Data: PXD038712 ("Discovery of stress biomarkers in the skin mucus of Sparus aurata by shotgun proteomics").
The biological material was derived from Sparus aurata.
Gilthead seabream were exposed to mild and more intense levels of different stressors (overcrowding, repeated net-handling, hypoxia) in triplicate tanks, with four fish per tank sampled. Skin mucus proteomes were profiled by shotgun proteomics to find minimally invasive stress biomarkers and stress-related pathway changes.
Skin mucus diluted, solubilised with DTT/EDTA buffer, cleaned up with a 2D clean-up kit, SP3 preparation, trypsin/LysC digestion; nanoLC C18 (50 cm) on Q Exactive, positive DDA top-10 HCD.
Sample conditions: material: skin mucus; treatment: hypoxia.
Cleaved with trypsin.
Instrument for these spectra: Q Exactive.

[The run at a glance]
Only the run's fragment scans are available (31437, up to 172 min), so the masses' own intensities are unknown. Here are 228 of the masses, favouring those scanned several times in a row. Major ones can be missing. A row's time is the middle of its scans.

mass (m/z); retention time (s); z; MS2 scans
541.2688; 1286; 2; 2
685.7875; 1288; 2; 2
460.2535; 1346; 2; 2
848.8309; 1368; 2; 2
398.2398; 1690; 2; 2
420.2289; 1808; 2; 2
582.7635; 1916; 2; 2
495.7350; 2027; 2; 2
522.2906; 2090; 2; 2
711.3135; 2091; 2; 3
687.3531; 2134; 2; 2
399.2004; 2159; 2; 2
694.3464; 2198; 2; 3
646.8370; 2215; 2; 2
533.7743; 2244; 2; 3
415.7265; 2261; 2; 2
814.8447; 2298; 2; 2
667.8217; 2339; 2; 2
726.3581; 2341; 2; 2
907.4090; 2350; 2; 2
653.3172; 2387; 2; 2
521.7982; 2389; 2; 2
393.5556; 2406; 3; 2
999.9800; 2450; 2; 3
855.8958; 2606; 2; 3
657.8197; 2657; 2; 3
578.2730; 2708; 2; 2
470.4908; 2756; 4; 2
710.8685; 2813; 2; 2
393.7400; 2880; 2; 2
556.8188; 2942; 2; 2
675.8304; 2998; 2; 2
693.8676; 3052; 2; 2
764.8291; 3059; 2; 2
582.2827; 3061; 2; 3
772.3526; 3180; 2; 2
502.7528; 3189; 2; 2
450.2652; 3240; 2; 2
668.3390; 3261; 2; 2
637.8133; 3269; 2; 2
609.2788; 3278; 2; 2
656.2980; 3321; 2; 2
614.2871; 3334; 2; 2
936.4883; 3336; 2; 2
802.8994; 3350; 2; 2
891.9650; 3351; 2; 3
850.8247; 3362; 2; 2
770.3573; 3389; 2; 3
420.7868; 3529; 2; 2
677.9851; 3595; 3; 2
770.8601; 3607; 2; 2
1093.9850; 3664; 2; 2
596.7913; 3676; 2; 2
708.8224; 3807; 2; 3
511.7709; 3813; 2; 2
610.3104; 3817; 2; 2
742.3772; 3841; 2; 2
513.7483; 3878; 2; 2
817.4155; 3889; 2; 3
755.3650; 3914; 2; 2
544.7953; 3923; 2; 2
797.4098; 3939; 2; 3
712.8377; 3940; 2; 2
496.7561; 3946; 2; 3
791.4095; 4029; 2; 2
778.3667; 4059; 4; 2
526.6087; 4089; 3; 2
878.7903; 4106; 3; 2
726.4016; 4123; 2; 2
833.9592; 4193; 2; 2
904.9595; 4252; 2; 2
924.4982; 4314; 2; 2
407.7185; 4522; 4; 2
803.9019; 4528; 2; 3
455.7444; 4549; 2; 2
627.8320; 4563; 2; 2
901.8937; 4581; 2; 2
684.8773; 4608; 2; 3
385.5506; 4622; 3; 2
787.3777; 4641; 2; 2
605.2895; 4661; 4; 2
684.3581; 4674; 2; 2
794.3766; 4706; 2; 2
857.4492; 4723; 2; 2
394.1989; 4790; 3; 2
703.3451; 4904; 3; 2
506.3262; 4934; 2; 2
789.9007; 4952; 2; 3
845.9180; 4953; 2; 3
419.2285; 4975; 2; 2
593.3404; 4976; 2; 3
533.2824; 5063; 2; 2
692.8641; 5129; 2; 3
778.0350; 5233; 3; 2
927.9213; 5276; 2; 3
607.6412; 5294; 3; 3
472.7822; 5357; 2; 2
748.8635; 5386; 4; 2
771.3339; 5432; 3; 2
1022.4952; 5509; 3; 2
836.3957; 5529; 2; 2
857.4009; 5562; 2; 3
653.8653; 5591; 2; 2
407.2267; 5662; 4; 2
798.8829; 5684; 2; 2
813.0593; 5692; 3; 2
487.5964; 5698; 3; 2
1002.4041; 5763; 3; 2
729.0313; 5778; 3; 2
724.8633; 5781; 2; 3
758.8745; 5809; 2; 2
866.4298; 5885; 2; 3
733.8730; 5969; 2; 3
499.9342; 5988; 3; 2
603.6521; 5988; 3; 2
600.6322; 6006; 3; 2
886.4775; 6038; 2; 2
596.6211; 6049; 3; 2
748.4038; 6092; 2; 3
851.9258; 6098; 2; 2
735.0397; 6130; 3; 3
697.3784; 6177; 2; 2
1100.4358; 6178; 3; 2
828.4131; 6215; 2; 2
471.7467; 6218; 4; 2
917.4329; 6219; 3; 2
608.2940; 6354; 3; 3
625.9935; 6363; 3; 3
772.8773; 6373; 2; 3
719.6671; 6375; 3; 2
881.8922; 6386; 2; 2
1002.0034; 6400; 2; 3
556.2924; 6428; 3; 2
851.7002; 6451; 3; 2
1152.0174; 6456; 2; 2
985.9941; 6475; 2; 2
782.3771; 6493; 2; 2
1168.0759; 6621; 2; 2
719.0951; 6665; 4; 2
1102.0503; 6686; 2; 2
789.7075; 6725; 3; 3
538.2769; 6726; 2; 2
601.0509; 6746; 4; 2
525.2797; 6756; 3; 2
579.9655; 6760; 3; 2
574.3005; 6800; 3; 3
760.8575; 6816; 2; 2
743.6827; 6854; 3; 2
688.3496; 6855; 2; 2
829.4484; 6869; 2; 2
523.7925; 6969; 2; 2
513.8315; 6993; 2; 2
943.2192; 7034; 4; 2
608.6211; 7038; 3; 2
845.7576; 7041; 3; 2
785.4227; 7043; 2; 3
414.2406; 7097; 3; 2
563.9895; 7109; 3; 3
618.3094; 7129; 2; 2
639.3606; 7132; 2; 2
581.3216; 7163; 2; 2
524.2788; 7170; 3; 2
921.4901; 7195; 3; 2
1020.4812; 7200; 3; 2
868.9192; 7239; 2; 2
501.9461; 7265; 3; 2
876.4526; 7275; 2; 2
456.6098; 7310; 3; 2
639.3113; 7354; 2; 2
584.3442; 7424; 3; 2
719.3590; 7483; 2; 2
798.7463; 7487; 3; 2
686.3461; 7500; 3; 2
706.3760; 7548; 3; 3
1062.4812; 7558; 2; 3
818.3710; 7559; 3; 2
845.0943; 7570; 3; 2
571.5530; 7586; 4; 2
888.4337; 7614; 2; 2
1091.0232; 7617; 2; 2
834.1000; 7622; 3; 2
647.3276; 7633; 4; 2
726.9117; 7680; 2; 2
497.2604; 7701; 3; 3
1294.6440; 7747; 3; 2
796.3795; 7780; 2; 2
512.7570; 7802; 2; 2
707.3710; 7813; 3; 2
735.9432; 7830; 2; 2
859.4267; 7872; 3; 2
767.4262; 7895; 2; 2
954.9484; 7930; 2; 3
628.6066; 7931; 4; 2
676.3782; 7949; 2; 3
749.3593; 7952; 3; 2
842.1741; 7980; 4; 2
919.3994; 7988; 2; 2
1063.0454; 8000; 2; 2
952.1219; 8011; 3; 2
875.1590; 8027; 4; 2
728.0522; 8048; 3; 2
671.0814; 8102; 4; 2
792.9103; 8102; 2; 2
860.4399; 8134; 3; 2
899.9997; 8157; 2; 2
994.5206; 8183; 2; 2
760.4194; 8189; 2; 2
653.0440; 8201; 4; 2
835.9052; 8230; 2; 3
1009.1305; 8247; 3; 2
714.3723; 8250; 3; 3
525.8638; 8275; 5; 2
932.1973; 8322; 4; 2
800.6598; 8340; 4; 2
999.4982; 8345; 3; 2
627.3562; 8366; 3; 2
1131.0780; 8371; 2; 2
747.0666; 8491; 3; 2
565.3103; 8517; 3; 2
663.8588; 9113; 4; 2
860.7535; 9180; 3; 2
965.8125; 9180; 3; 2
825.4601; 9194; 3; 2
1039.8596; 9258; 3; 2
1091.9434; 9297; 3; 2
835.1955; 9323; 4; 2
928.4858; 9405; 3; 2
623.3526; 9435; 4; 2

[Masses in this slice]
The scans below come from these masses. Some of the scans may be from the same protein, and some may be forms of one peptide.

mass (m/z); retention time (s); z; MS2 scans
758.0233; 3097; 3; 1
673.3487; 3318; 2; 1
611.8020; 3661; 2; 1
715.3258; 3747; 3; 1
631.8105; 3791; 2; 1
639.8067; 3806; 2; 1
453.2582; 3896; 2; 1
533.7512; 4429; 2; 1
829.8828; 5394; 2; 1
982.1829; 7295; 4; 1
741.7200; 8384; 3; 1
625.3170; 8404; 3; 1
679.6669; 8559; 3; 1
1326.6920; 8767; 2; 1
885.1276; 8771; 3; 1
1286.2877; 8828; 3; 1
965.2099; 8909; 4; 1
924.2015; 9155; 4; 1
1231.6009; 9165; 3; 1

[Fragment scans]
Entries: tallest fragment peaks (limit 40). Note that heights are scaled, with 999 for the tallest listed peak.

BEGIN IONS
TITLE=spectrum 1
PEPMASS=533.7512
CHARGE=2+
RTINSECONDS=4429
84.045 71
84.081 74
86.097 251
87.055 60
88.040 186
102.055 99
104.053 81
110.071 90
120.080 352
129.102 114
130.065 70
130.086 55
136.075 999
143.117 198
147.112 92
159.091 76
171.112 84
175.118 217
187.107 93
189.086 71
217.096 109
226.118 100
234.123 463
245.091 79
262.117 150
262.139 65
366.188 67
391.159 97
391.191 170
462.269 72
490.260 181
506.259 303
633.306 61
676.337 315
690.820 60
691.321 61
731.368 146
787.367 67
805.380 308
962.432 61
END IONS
Peak assignments: 175.118: y1; 391.191: y3; 490.260: y4; 676.337: y5; 805.380: y6; 262.117: b2; 391.159: b3; 787.367: y6-H2O; 245.091: b2-NH3; 87.055: a1; 234.123: a2; 187.107: int VS; 84.045: E-H2O immonium; 102.055: E immonium; 120.080: F immonium; 159.091: W immonium
ID: NFEWVSER
Confidence: confident
Other candidates: -

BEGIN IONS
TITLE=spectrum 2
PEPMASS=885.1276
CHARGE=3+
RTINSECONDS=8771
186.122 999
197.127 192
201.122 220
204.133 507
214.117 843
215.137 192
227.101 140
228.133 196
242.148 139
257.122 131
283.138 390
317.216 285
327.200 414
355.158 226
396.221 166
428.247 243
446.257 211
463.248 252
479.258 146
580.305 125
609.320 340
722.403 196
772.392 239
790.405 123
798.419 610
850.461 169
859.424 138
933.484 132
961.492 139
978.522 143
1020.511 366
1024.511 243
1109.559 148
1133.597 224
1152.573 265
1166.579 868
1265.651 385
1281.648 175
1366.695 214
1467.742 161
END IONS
Peak assignments: 204.133: y2; 317.216: y3; 446.257: y4; 609.320: y5; 722.403: y6; 850.461: y7; 978.522: y8; 1109.559: y9; 1166.579: y10; 1265.651: y11; 1366.695: y12; 1467.742: y13; 214.117: b2; 327.200: b3; 428.247: b4; 790.405: b8; 961.492: y8-NH3; 772.392: b8-H2O; 186.122: a2; 197.127: int LT-H2O; 201.122: int TV; 215.137: int LT; 242.148: int QL; 257.122: int QQ; 283.138: int PGQ; 396.221: int PGQL
ID: NVLTGGTFPGQLTTVGMQQLYELGK with an M+1 precursor
Confidence: likely
Other candidates: NVLTGGTFPGQ(+0.98)LTTVGMQQLYELGK (unlikely)

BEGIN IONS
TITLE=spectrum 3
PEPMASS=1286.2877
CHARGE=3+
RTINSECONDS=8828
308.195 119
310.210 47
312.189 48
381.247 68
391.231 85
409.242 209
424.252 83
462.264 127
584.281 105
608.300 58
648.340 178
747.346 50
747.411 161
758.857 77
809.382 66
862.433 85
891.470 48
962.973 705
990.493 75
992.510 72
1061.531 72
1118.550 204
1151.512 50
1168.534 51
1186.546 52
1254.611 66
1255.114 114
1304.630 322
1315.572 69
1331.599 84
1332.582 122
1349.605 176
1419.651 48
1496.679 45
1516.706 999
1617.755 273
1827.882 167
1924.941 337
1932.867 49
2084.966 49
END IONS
Peak assignments: 462.264: y4; 648.340: y5; 747.411: y6; 862.433: y7; 990.493: y8; 1061.531: y9; 1118.550: y10; 1304.630: y11; 1419.651: y12; 1516.706: y13; 758.857: y13^2; 1617.755: y14; 809.382: y14^2; 1827.882: y16; 1924.941: y17; 962.973: y17^2; 2084.966: y18; 1254.611: y22^2; 1186.546: b13; 1349.605: b14; 1932.867: b19; 608.300: b7-NH3; 1168.534: b13-H2O; 1331.599: b14-H2O; 1332.582: b14-NH3; 308.195: int PPL; 310.210: int PVI; 312.189: int PLT; 409.242: int PPLT; 424.252: int PVIN; 584.281: int PVINC(+57.02); 1255.114: y22^2 13C
ID: SNGLGPVMSGNTAYPVINC(+57.02)PPLTPDWGAQDVWSSLR
Confidence: probable
Other candidates: -

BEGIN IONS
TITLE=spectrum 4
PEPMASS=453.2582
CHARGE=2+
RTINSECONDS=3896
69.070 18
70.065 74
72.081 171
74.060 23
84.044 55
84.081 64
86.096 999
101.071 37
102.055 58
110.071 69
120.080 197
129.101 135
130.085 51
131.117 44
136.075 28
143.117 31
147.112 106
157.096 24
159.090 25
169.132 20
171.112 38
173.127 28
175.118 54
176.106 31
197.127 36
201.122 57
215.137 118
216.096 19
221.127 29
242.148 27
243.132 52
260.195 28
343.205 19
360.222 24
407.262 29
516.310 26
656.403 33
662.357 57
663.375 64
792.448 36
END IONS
Peak assignments: 147.112: y1; 360.222: y3; 516.310: y5; 663.375: y6; 243.132: b2; 129.101: y1-H2O; 130.085: y1-NH3; 215.137: a2; 157.096: int GV; 72.081: V immonium; 84.044: E-H2O immonium; 84.081: K-NH3 immonium; 86.096: L/I immonium; 102.055: E immonium; 120.080: F immonium
ID: IEFGVNVK
Confidence: probable
Other candidates: -

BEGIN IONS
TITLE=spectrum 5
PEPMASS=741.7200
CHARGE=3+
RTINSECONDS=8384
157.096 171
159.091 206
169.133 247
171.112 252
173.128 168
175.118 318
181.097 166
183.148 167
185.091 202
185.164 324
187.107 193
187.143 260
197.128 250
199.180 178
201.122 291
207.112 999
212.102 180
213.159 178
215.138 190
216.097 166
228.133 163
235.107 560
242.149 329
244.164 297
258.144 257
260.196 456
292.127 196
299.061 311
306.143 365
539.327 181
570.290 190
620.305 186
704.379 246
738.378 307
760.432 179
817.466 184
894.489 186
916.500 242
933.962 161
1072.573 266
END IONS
Peak assignments: 916.500: y8; 235.107: b2; 306.143: b3; 258.144: y2-H2O; 207.112: a2
ID: SFAMSAVITDGVKPTLSELEK
Confidence: possible
Other candidates: -

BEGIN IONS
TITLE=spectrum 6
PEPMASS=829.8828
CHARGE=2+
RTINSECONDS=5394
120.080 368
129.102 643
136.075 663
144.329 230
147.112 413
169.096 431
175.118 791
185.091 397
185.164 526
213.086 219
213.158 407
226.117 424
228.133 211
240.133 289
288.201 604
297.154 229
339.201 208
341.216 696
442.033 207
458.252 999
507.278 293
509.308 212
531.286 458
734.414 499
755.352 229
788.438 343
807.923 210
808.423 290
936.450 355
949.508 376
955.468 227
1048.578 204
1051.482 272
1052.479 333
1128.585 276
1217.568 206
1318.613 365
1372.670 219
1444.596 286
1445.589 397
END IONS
Peak assignments: 147.112: y1; 755.352: y6; 955.468: y8; 1217.568: y10; 1318.613: y11; 213.086: b2; 129.102: y1-H2O; 185.091: a2; 120.080: F immonium; 136.075: Y immonium
ID: DPQTDFSLNTYTEK
Confidence: probable
Other candidates: -

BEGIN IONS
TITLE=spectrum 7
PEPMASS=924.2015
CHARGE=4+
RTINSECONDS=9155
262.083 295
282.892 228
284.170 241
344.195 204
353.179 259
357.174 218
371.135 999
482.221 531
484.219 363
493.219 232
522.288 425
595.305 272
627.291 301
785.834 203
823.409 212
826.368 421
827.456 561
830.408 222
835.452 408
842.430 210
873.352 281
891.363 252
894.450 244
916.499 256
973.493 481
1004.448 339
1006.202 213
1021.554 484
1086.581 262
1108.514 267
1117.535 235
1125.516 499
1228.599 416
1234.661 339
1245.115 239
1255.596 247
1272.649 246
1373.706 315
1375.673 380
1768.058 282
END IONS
Peak assignments: 493.219: y3; 842.430: y6; 1228.599: y10; 1375.673: y11; 1245.115: y22^2; 830.408: y22^3; 891.363: b9; 1004.448: b10; 1117.535: b11; 873.352: b9-H2O
ID: MPSGLGC(+57.02)STILSPEASAQFAAQIFGLTDHLVWC(+57.02)K with an M+1 precursor
Confidence: possible
Other candidates: -

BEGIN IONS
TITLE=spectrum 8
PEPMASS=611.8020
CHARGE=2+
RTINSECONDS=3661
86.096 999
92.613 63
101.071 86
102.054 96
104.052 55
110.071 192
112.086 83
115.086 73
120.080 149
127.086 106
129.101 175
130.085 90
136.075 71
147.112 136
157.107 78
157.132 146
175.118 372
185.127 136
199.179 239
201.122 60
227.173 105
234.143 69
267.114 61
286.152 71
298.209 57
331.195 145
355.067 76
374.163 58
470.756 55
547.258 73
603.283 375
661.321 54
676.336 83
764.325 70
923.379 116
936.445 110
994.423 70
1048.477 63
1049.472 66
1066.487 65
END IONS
Relative to scan 1, this peptide measures about 156.10 Da heavier. Recurring here: scan 1's y1 and y5. Shifted by that mass: scan 1's b3 to 547.258 (b4 here).
Peak assignments: 175.118: y1; 676.336: y5; 1066.487: y8; 547.258: b4; 1048.477: b8; 157.107: y1-H2O; 286.152: y2-H2O; 374.163: y3-NH3; 603.283: parent-NH3^2; 102.054: E immonium; 112.086: R-NH3 immonium; 120.080: F immonium; 1049.472: b8 13C
ID: RNFEWVSER
Confidence: probable
Other candidates: -

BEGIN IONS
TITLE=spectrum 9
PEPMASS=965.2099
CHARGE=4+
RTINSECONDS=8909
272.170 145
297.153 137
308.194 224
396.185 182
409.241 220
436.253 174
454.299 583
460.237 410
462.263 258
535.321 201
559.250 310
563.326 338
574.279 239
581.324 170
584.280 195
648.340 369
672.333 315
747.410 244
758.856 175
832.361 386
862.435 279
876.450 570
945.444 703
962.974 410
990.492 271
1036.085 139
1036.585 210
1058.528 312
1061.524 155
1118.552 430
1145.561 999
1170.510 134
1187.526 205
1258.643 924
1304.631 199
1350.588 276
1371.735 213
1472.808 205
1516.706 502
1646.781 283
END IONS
Compared with scan 3, this peptide measures about 0.97 Da heavier. The peaks in common include that scan's y7, y8, y9, y10, y11, y13, y13^2 and y17^2. Shifted by that mass: that scan's b13 to 1187.526, b14 to 1350.588.
Peak assignments: 462.263: y4; 648.340: y5; 747.410: y6; 862.435: y7; 990.492: y8; 1061.524: y9; 1118.552: y10; 1304.631: y11; 1516.706: y13; 758.856: y13^2; 962.974: y17^2; 1187.526: b13; 1350.588: b14; 1170.510: b13-NH3; 308.194: int PPL; 409.241: int PPLT; 584.280: int PVINC(+57.02)
ID: SN(+0.98)GLGPVMSGNTAYPVINC(+57.02)PPLTPDWGAQDVWSSLR
Confidence: likely
Other candidates: SNGLGPVMSGN(+0.98)TAYPVINC(+57.02)PPLTPDWGAQDVWSSLR (unlikely)

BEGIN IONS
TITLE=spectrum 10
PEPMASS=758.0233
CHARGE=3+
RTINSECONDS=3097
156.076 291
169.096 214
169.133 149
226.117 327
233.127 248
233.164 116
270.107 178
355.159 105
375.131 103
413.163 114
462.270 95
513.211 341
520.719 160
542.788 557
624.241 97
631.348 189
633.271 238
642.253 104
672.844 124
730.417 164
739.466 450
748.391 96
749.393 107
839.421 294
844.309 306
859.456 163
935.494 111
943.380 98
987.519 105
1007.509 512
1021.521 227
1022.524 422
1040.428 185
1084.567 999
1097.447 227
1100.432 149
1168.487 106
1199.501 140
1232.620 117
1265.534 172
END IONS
Peak assignments: 156.076: y1; 513.211: y4; 642.253: y5; 844.309: y7; 943.380: y8; 1040.428: y9; 520.719: y9^2; 1097.447: y10; 1168.487: y11; 1265.534: y12; 633.271: y12^2; 839.421: b8; 1007.509: b10; 1232.620: b13; 624.241: y5-H2O; 226.117: int PAG; 413.163: int PADE
ID: KVAQPADEPAPAGPVSDEPMEH
Confidence: probable
Other candidates: -

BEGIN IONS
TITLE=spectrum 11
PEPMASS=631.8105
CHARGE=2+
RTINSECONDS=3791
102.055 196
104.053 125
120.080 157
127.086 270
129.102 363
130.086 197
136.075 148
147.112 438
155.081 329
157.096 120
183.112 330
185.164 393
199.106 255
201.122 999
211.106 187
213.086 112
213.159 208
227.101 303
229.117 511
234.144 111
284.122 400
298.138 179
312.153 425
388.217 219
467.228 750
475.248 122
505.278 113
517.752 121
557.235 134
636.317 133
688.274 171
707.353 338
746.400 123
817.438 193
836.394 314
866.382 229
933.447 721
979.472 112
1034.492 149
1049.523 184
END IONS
Peak assignments: 147.112: y1; 505.278: y4; 636.317: y5; 707.353: y6; 836.394: y7; 933.447: y8; 467.228: y8^2; 1034.492: y9; 517.752: y9^2; 229.117: b2; 129.102: y1-H2O; 130.086: y1-NH3; 211.106: b2-H2O; 312.153: b3-H2O; 102.055: a1; 201.122: a2; 199.106: int TP; 227.101: int PE; 298.138: int PEA; 557.235: int PEAMQ; 688.274: int PEAMQM; 104.053: M immonium
ID: EVTPEAMQMVK
Confidence: confident
Other candidates: -

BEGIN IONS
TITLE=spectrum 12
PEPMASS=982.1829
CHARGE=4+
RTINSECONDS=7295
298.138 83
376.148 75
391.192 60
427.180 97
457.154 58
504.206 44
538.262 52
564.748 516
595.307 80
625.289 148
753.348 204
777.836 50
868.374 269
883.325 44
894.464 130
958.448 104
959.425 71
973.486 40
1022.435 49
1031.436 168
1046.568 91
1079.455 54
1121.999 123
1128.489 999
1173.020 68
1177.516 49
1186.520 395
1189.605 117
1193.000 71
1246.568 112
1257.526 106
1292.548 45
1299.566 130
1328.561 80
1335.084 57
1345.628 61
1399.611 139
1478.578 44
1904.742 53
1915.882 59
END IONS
Peak assignments: 391.192: y3; 538.262: y4; 625.289: y5; 753.348: y6; 868.374: y7; 1031.436: y8; 1128.489: y9; 564.748: y9^2; 1257.526: y10; 1328.561: y11; 777.836: y13^2; 894.464: b9; 1915.882: b17; 958.448: b17^2; 1121.999: b20^2; 1186.520: b21^2; 1299.566: b23^2; 1335.084: b24^2; 1399.611: b25^2; 1177.516: b21-H2O^2; 298.138: int PEA; 376.148: int PYD; 427.180: int EPEA; 457.154: int PDDE; 504.206: int PYDQ
ID: ITASEALAHPYFAQYHDPDDEPEAEPYDQSFESR
Confidence: probable
Other candidates: -

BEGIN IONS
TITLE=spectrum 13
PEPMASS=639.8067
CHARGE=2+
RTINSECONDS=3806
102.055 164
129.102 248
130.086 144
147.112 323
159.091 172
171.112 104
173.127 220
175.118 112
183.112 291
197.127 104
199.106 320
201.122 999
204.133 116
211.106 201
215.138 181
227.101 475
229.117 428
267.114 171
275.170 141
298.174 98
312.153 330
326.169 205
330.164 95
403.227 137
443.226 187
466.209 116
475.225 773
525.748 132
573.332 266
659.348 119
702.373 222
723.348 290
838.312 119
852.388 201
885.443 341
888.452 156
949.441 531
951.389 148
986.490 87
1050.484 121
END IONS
Against scan 11, the neutral mass is about 15.99 Da heavier. Shared peaks include that scan's b2 and y1. Shifted by that mass, divided by the ion's charge: scan 11's y6 to 723.348, y7 to 852.388, y8 to 949.441, y8^2 to 475.225, y9 to 1050.484.
Peak assignments: 147.112: y1; 723.348: y6; 852.388: y7; 949.441: y8; 475.225: y8^2; 1050.484: y9; 525.748: y9^2; 229.117: b2; 330.164: b3; 129.102: y1-H2O; 130.086: y1-NH3; 659.348: y6-CH4SO; 885.443: y8-CH4SO; 443.226: y8-CH4SO^2; 986.490: y9-CH4SO; 211.106: b2-H2O; 312.153: b3-H2O; 102.055: a1; 201.122: a2; 171.112: int TP-CO; 199.106: int TP; 227.101: int PE; 298.174: int VTP
ID: EVTPEAM(+15.99)QMVK
Confidence: possible
Other candidates: EVTPEAMQM(+15.99)VK (possible)

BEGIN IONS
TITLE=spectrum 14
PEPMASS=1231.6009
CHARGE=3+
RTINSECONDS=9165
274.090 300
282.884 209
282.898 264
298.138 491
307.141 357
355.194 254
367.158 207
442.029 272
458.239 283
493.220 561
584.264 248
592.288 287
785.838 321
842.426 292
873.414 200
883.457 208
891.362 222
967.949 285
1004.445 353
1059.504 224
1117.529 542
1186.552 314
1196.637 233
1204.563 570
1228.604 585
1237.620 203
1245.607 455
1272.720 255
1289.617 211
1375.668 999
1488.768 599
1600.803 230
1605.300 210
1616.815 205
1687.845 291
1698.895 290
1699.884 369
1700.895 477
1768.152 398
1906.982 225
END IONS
Peak assignments: 307.141: y2; 493.220: y3; 592.288: y4; 842.426: y6; 1228.604: y10; 1375.668: y11; 1488.768: y12; 1616.815: y13; 1687.845: y14; 891.362: b9; 1004.445: b10; 1117.529: b11; 1204.563: b12; 1186.552: b12-H2O; 298.138: int PEA; 355.194: int PSGL; 584.264: int PEASAQ
ID: MPSGLGC(+57.02)STILSPEASAQFAAQIFGLTDHLVWC(+57.02)K
Confidence: probable
Other candidates: -

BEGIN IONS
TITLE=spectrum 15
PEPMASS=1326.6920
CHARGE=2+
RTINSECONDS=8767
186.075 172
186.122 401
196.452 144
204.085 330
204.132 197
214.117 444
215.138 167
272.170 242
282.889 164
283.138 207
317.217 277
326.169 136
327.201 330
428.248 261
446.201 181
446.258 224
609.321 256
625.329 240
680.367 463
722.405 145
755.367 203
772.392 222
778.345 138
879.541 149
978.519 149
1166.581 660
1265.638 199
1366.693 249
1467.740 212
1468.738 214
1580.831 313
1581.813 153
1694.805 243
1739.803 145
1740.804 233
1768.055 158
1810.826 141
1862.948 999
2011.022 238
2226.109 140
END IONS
Peak assignments: 204.132: y2; 317.217: y3; 446.258: y4; 609.321: y5; 722.405: y6; 978.519: y8; 1166.581: y10; 1265.638: y11; 1366.693: y12; 1467.740: y13; 1580.831: y14; 1862.948: y17; 214.117: b2; 327.201: b3; 428.248: b4; 625.329: b7-H2O; 772.392: b8-H2O; 186.122: a2; 215.138: int LT; 283.138: int PGQ; 1468.738: y13 13C
ID: NVLTGGTFPGQLTTVGMQQLYELGK
Confidence: confident
Other candidates: -

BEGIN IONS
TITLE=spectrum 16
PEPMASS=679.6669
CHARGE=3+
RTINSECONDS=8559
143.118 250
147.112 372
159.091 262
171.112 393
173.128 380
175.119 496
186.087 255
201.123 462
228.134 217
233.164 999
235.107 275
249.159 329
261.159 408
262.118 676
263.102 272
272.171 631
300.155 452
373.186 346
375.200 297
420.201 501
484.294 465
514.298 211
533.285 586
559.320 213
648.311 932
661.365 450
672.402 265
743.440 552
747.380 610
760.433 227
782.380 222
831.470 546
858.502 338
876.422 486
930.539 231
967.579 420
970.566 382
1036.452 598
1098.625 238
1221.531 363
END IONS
Peak assignments: 175.119: y1; 420.201: y3; 533.285: y4; 648.311: y5; 747.380: y6; 876.422: y7; 1036.452: y8; 1221.531: y10; 262.118: b2; 375.200: b3
ID: FNLAGLSIGQC(+57.02)EVDIMNR
Confidence: confident
Other candidates: -
Another precursor seems to contribute: LGEIAEQHNLVAVFLEPR, charge 3, m/z 679.04; its peaks: 171.112: b2; 272.171: y2; 300.155: b3; 514.298: y4; 661.365: y5; 760.433: y6; 831.470: y7; 930.539: y8

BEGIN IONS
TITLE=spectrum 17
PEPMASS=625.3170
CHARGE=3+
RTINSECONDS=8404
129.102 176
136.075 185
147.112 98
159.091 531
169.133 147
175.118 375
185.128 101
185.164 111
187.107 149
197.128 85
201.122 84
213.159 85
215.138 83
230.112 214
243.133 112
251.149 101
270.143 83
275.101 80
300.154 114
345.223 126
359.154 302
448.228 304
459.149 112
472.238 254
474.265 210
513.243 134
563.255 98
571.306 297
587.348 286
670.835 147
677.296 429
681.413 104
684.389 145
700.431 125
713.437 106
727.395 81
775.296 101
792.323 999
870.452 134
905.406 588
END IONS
Peak assignments: 175.118: y1; 448.228: y3; 563.255: y4; 677.296: y5; 792.323: y6; 905.406: y7; 230.112: b2; 359.154: b3; 472.238: b4; 571.306: b5; 684.389: b6; 870.452: b8; 775.296: y6-NH3; 185.128: int LA; 185.164: int IV-CO; 213.159: int IV; 215.138: int EI-CO; 243.133: int EI; 300.154: int LAD; 159.091: W immonium
ID: TQEIVLADVIDNDSWR
Confidence: confident
Other candidates: -

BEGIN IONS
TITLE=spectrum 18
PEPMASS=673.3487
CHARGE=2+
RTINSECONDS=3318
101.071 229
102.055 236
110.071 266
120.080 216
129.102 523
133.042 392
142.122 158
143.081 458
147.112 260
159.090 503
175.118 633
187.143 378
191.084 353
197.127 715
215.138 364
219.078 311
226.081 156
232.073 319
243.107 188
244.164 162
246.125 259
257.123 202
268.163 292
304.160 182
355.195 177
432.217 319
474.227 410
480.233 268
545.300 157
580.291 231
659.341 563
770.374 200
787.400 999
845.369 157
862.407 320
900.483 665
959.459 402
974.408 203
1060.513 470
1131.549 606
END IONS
Peak assignments: 175.118: y1; 304.160: y2; 432.217: y3; 545.300: y4; 659.341: y5; 787.400: y6; 900.483: y7; 1060.513: y8; 1131.549: y9; 215.138: b2; 770.374: y6-NH3; 197.127: b2-H2O; 268.163: b3-H2O; 187.143: a2; 232.073: int AC(+57.02); 243.107: int QN; 101.071: Q immonium; 102.055: E immonium; 133.042: C(cam) immonium
ID: LTAC(+57.02)IQNLQER
Confidence: confident
Other candidates: -

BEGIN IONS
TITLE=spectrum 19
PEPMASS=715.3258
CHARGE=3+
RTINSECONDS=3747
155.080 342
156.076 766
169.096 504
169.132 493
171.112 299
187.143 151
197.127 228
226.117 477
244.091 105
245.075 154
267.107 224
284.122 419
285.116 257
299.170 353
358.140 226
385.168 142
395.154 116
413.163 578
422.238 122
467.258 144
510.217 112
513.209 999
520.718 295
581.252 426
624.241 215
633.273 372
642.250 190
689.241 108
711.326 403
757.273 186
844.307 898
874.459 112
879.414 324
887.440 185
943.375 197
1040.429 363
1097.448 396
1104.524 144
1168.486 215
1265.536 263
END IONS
Against scan 10, this peptide measures about 128.09 Da lighter. Recurring here: that scan's y7, y8, y9, y9^2, y10, y11, y12 and y12^2. Shifted by that mass: that scan's b8 to 711.326 (b7 here), b10 to 879.414 (b9 here), b13 to 1104.524 (b12 here).
Peak assignments: 156.076: y1; 285.116: y2; 513.209: y4; 642.250: y5; 757.273: y6; 844.307: y7; 943.375: y8; 1040.429: y9; 520.718: y9^2; 1097.448: y10; 1168.486: y11; 1265.536: y12; 633.273: y12^2; 171.112: b2; 299.170: b3; 467.258: b5; 711.326: b7; 879.414: b9; 1104.524: b12; 267.107: y2-H2O; 624.241: y5-H2O; 155.080: int GP; 169.096: int PA; 169.132: int PV-CO; 197.127: int PV; 226.117: int QP; 245.075: int DE; 284.122: int PAD; 358.140: int EPM; 413.163: int PADE; 422.238: int PAGPV; 510.217: int PADEP; 581.252: int PADEPA
ID: VAQPADEPAPAGPVSDEPMEH
Confidence: confident
Other candidates: -

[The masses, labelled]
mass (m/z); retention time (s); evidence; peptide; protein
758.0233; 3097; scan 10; KVAQPADEPAPAGPVSDEPMEH; PSMA1
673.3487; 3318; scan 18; LTAC(+57.02)IQNLQER; Septin-type G domain-containing protein (A0A671WIY5)
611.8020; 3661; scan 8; RNFEWVSER; PAICS
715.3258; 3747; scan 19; VAQPADEPAPAGPVSDEPMEH; PSMA1
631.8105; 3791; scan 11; EVTPEAMQMVK; PAICS
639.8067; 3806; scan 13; EVTPEAM(+15.99)QMVK (site uncertain); PAICS
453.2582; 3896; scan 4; IEFGVNVK; PAICS
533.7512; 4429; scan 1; NFEWVSER; PAICS
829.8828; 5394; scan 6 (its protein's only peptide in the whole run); DPQTDFSLNTYTEK; VWFA domain-containing protein (A0A671VFU9) (rests on one peptide)
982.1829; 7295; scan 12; ITASEALAHPYFAQYHDPDDEPEAEPYDQSFESR; mapk14b
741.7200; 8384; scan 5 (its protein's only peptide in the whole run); SFAMSAVITDGVKPTLSELEK (uncertain); SUPT5H, if the peptide is right (rests on one peptide)
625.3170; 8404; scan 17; TQEIVLADVIDNDSWR; PAICS
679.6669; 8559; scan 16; FNLAGLSIGQC(+57.02)EVDIMNR; PAICS
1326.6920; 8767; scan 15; NVLTGGTFPGQLTTVGMQQLYELGK; ACP6
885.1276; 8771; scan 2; NVLTGGTFPGQLTTVGMQQLYELGK with an M+1 precursor (uncertain); ACP6
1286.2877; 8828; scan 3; SNGLGPVMSGNTAYPVINC(+57.02)PPLTPDWGAQDVWSSLR; PAICS
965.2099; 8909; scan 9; SN(+0.98)GLGPVMSGNTAYPVINC(+57.02)PPLTPDWGAQDVWSSLR (uncertain); PAICS, if the peptide is right
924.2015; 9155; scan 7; MPSGLGC(+57.02)STILSPEASAQFAAQIFGLTDHLVWC(+57.02)K with an M+1 precursor (uncertain); PAICS, if the peptide is right
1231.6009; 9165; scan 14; MPSGLGC(+57.02)STILSPEASAQFAAQIFGLTDHLVWC(+57.02)K; PAICS

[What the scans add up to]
- Scans 1, 3, 4, 8, 11, 13, 14, 16 and 17: 8 peptides of PurE domain-containing protein (PAICS, A0A671TYT7). These scans cover residues 764-781, 806-829, 850-869 and 946-1015 of its 1039 residues. Scans 7 and 9 may belong here too.
- Scans 10 and 19: 2 peptides of Proteasome subunit alpha type (PSMA1, A0A671YN64). These scans cover residues 247-268 of its 268 residues.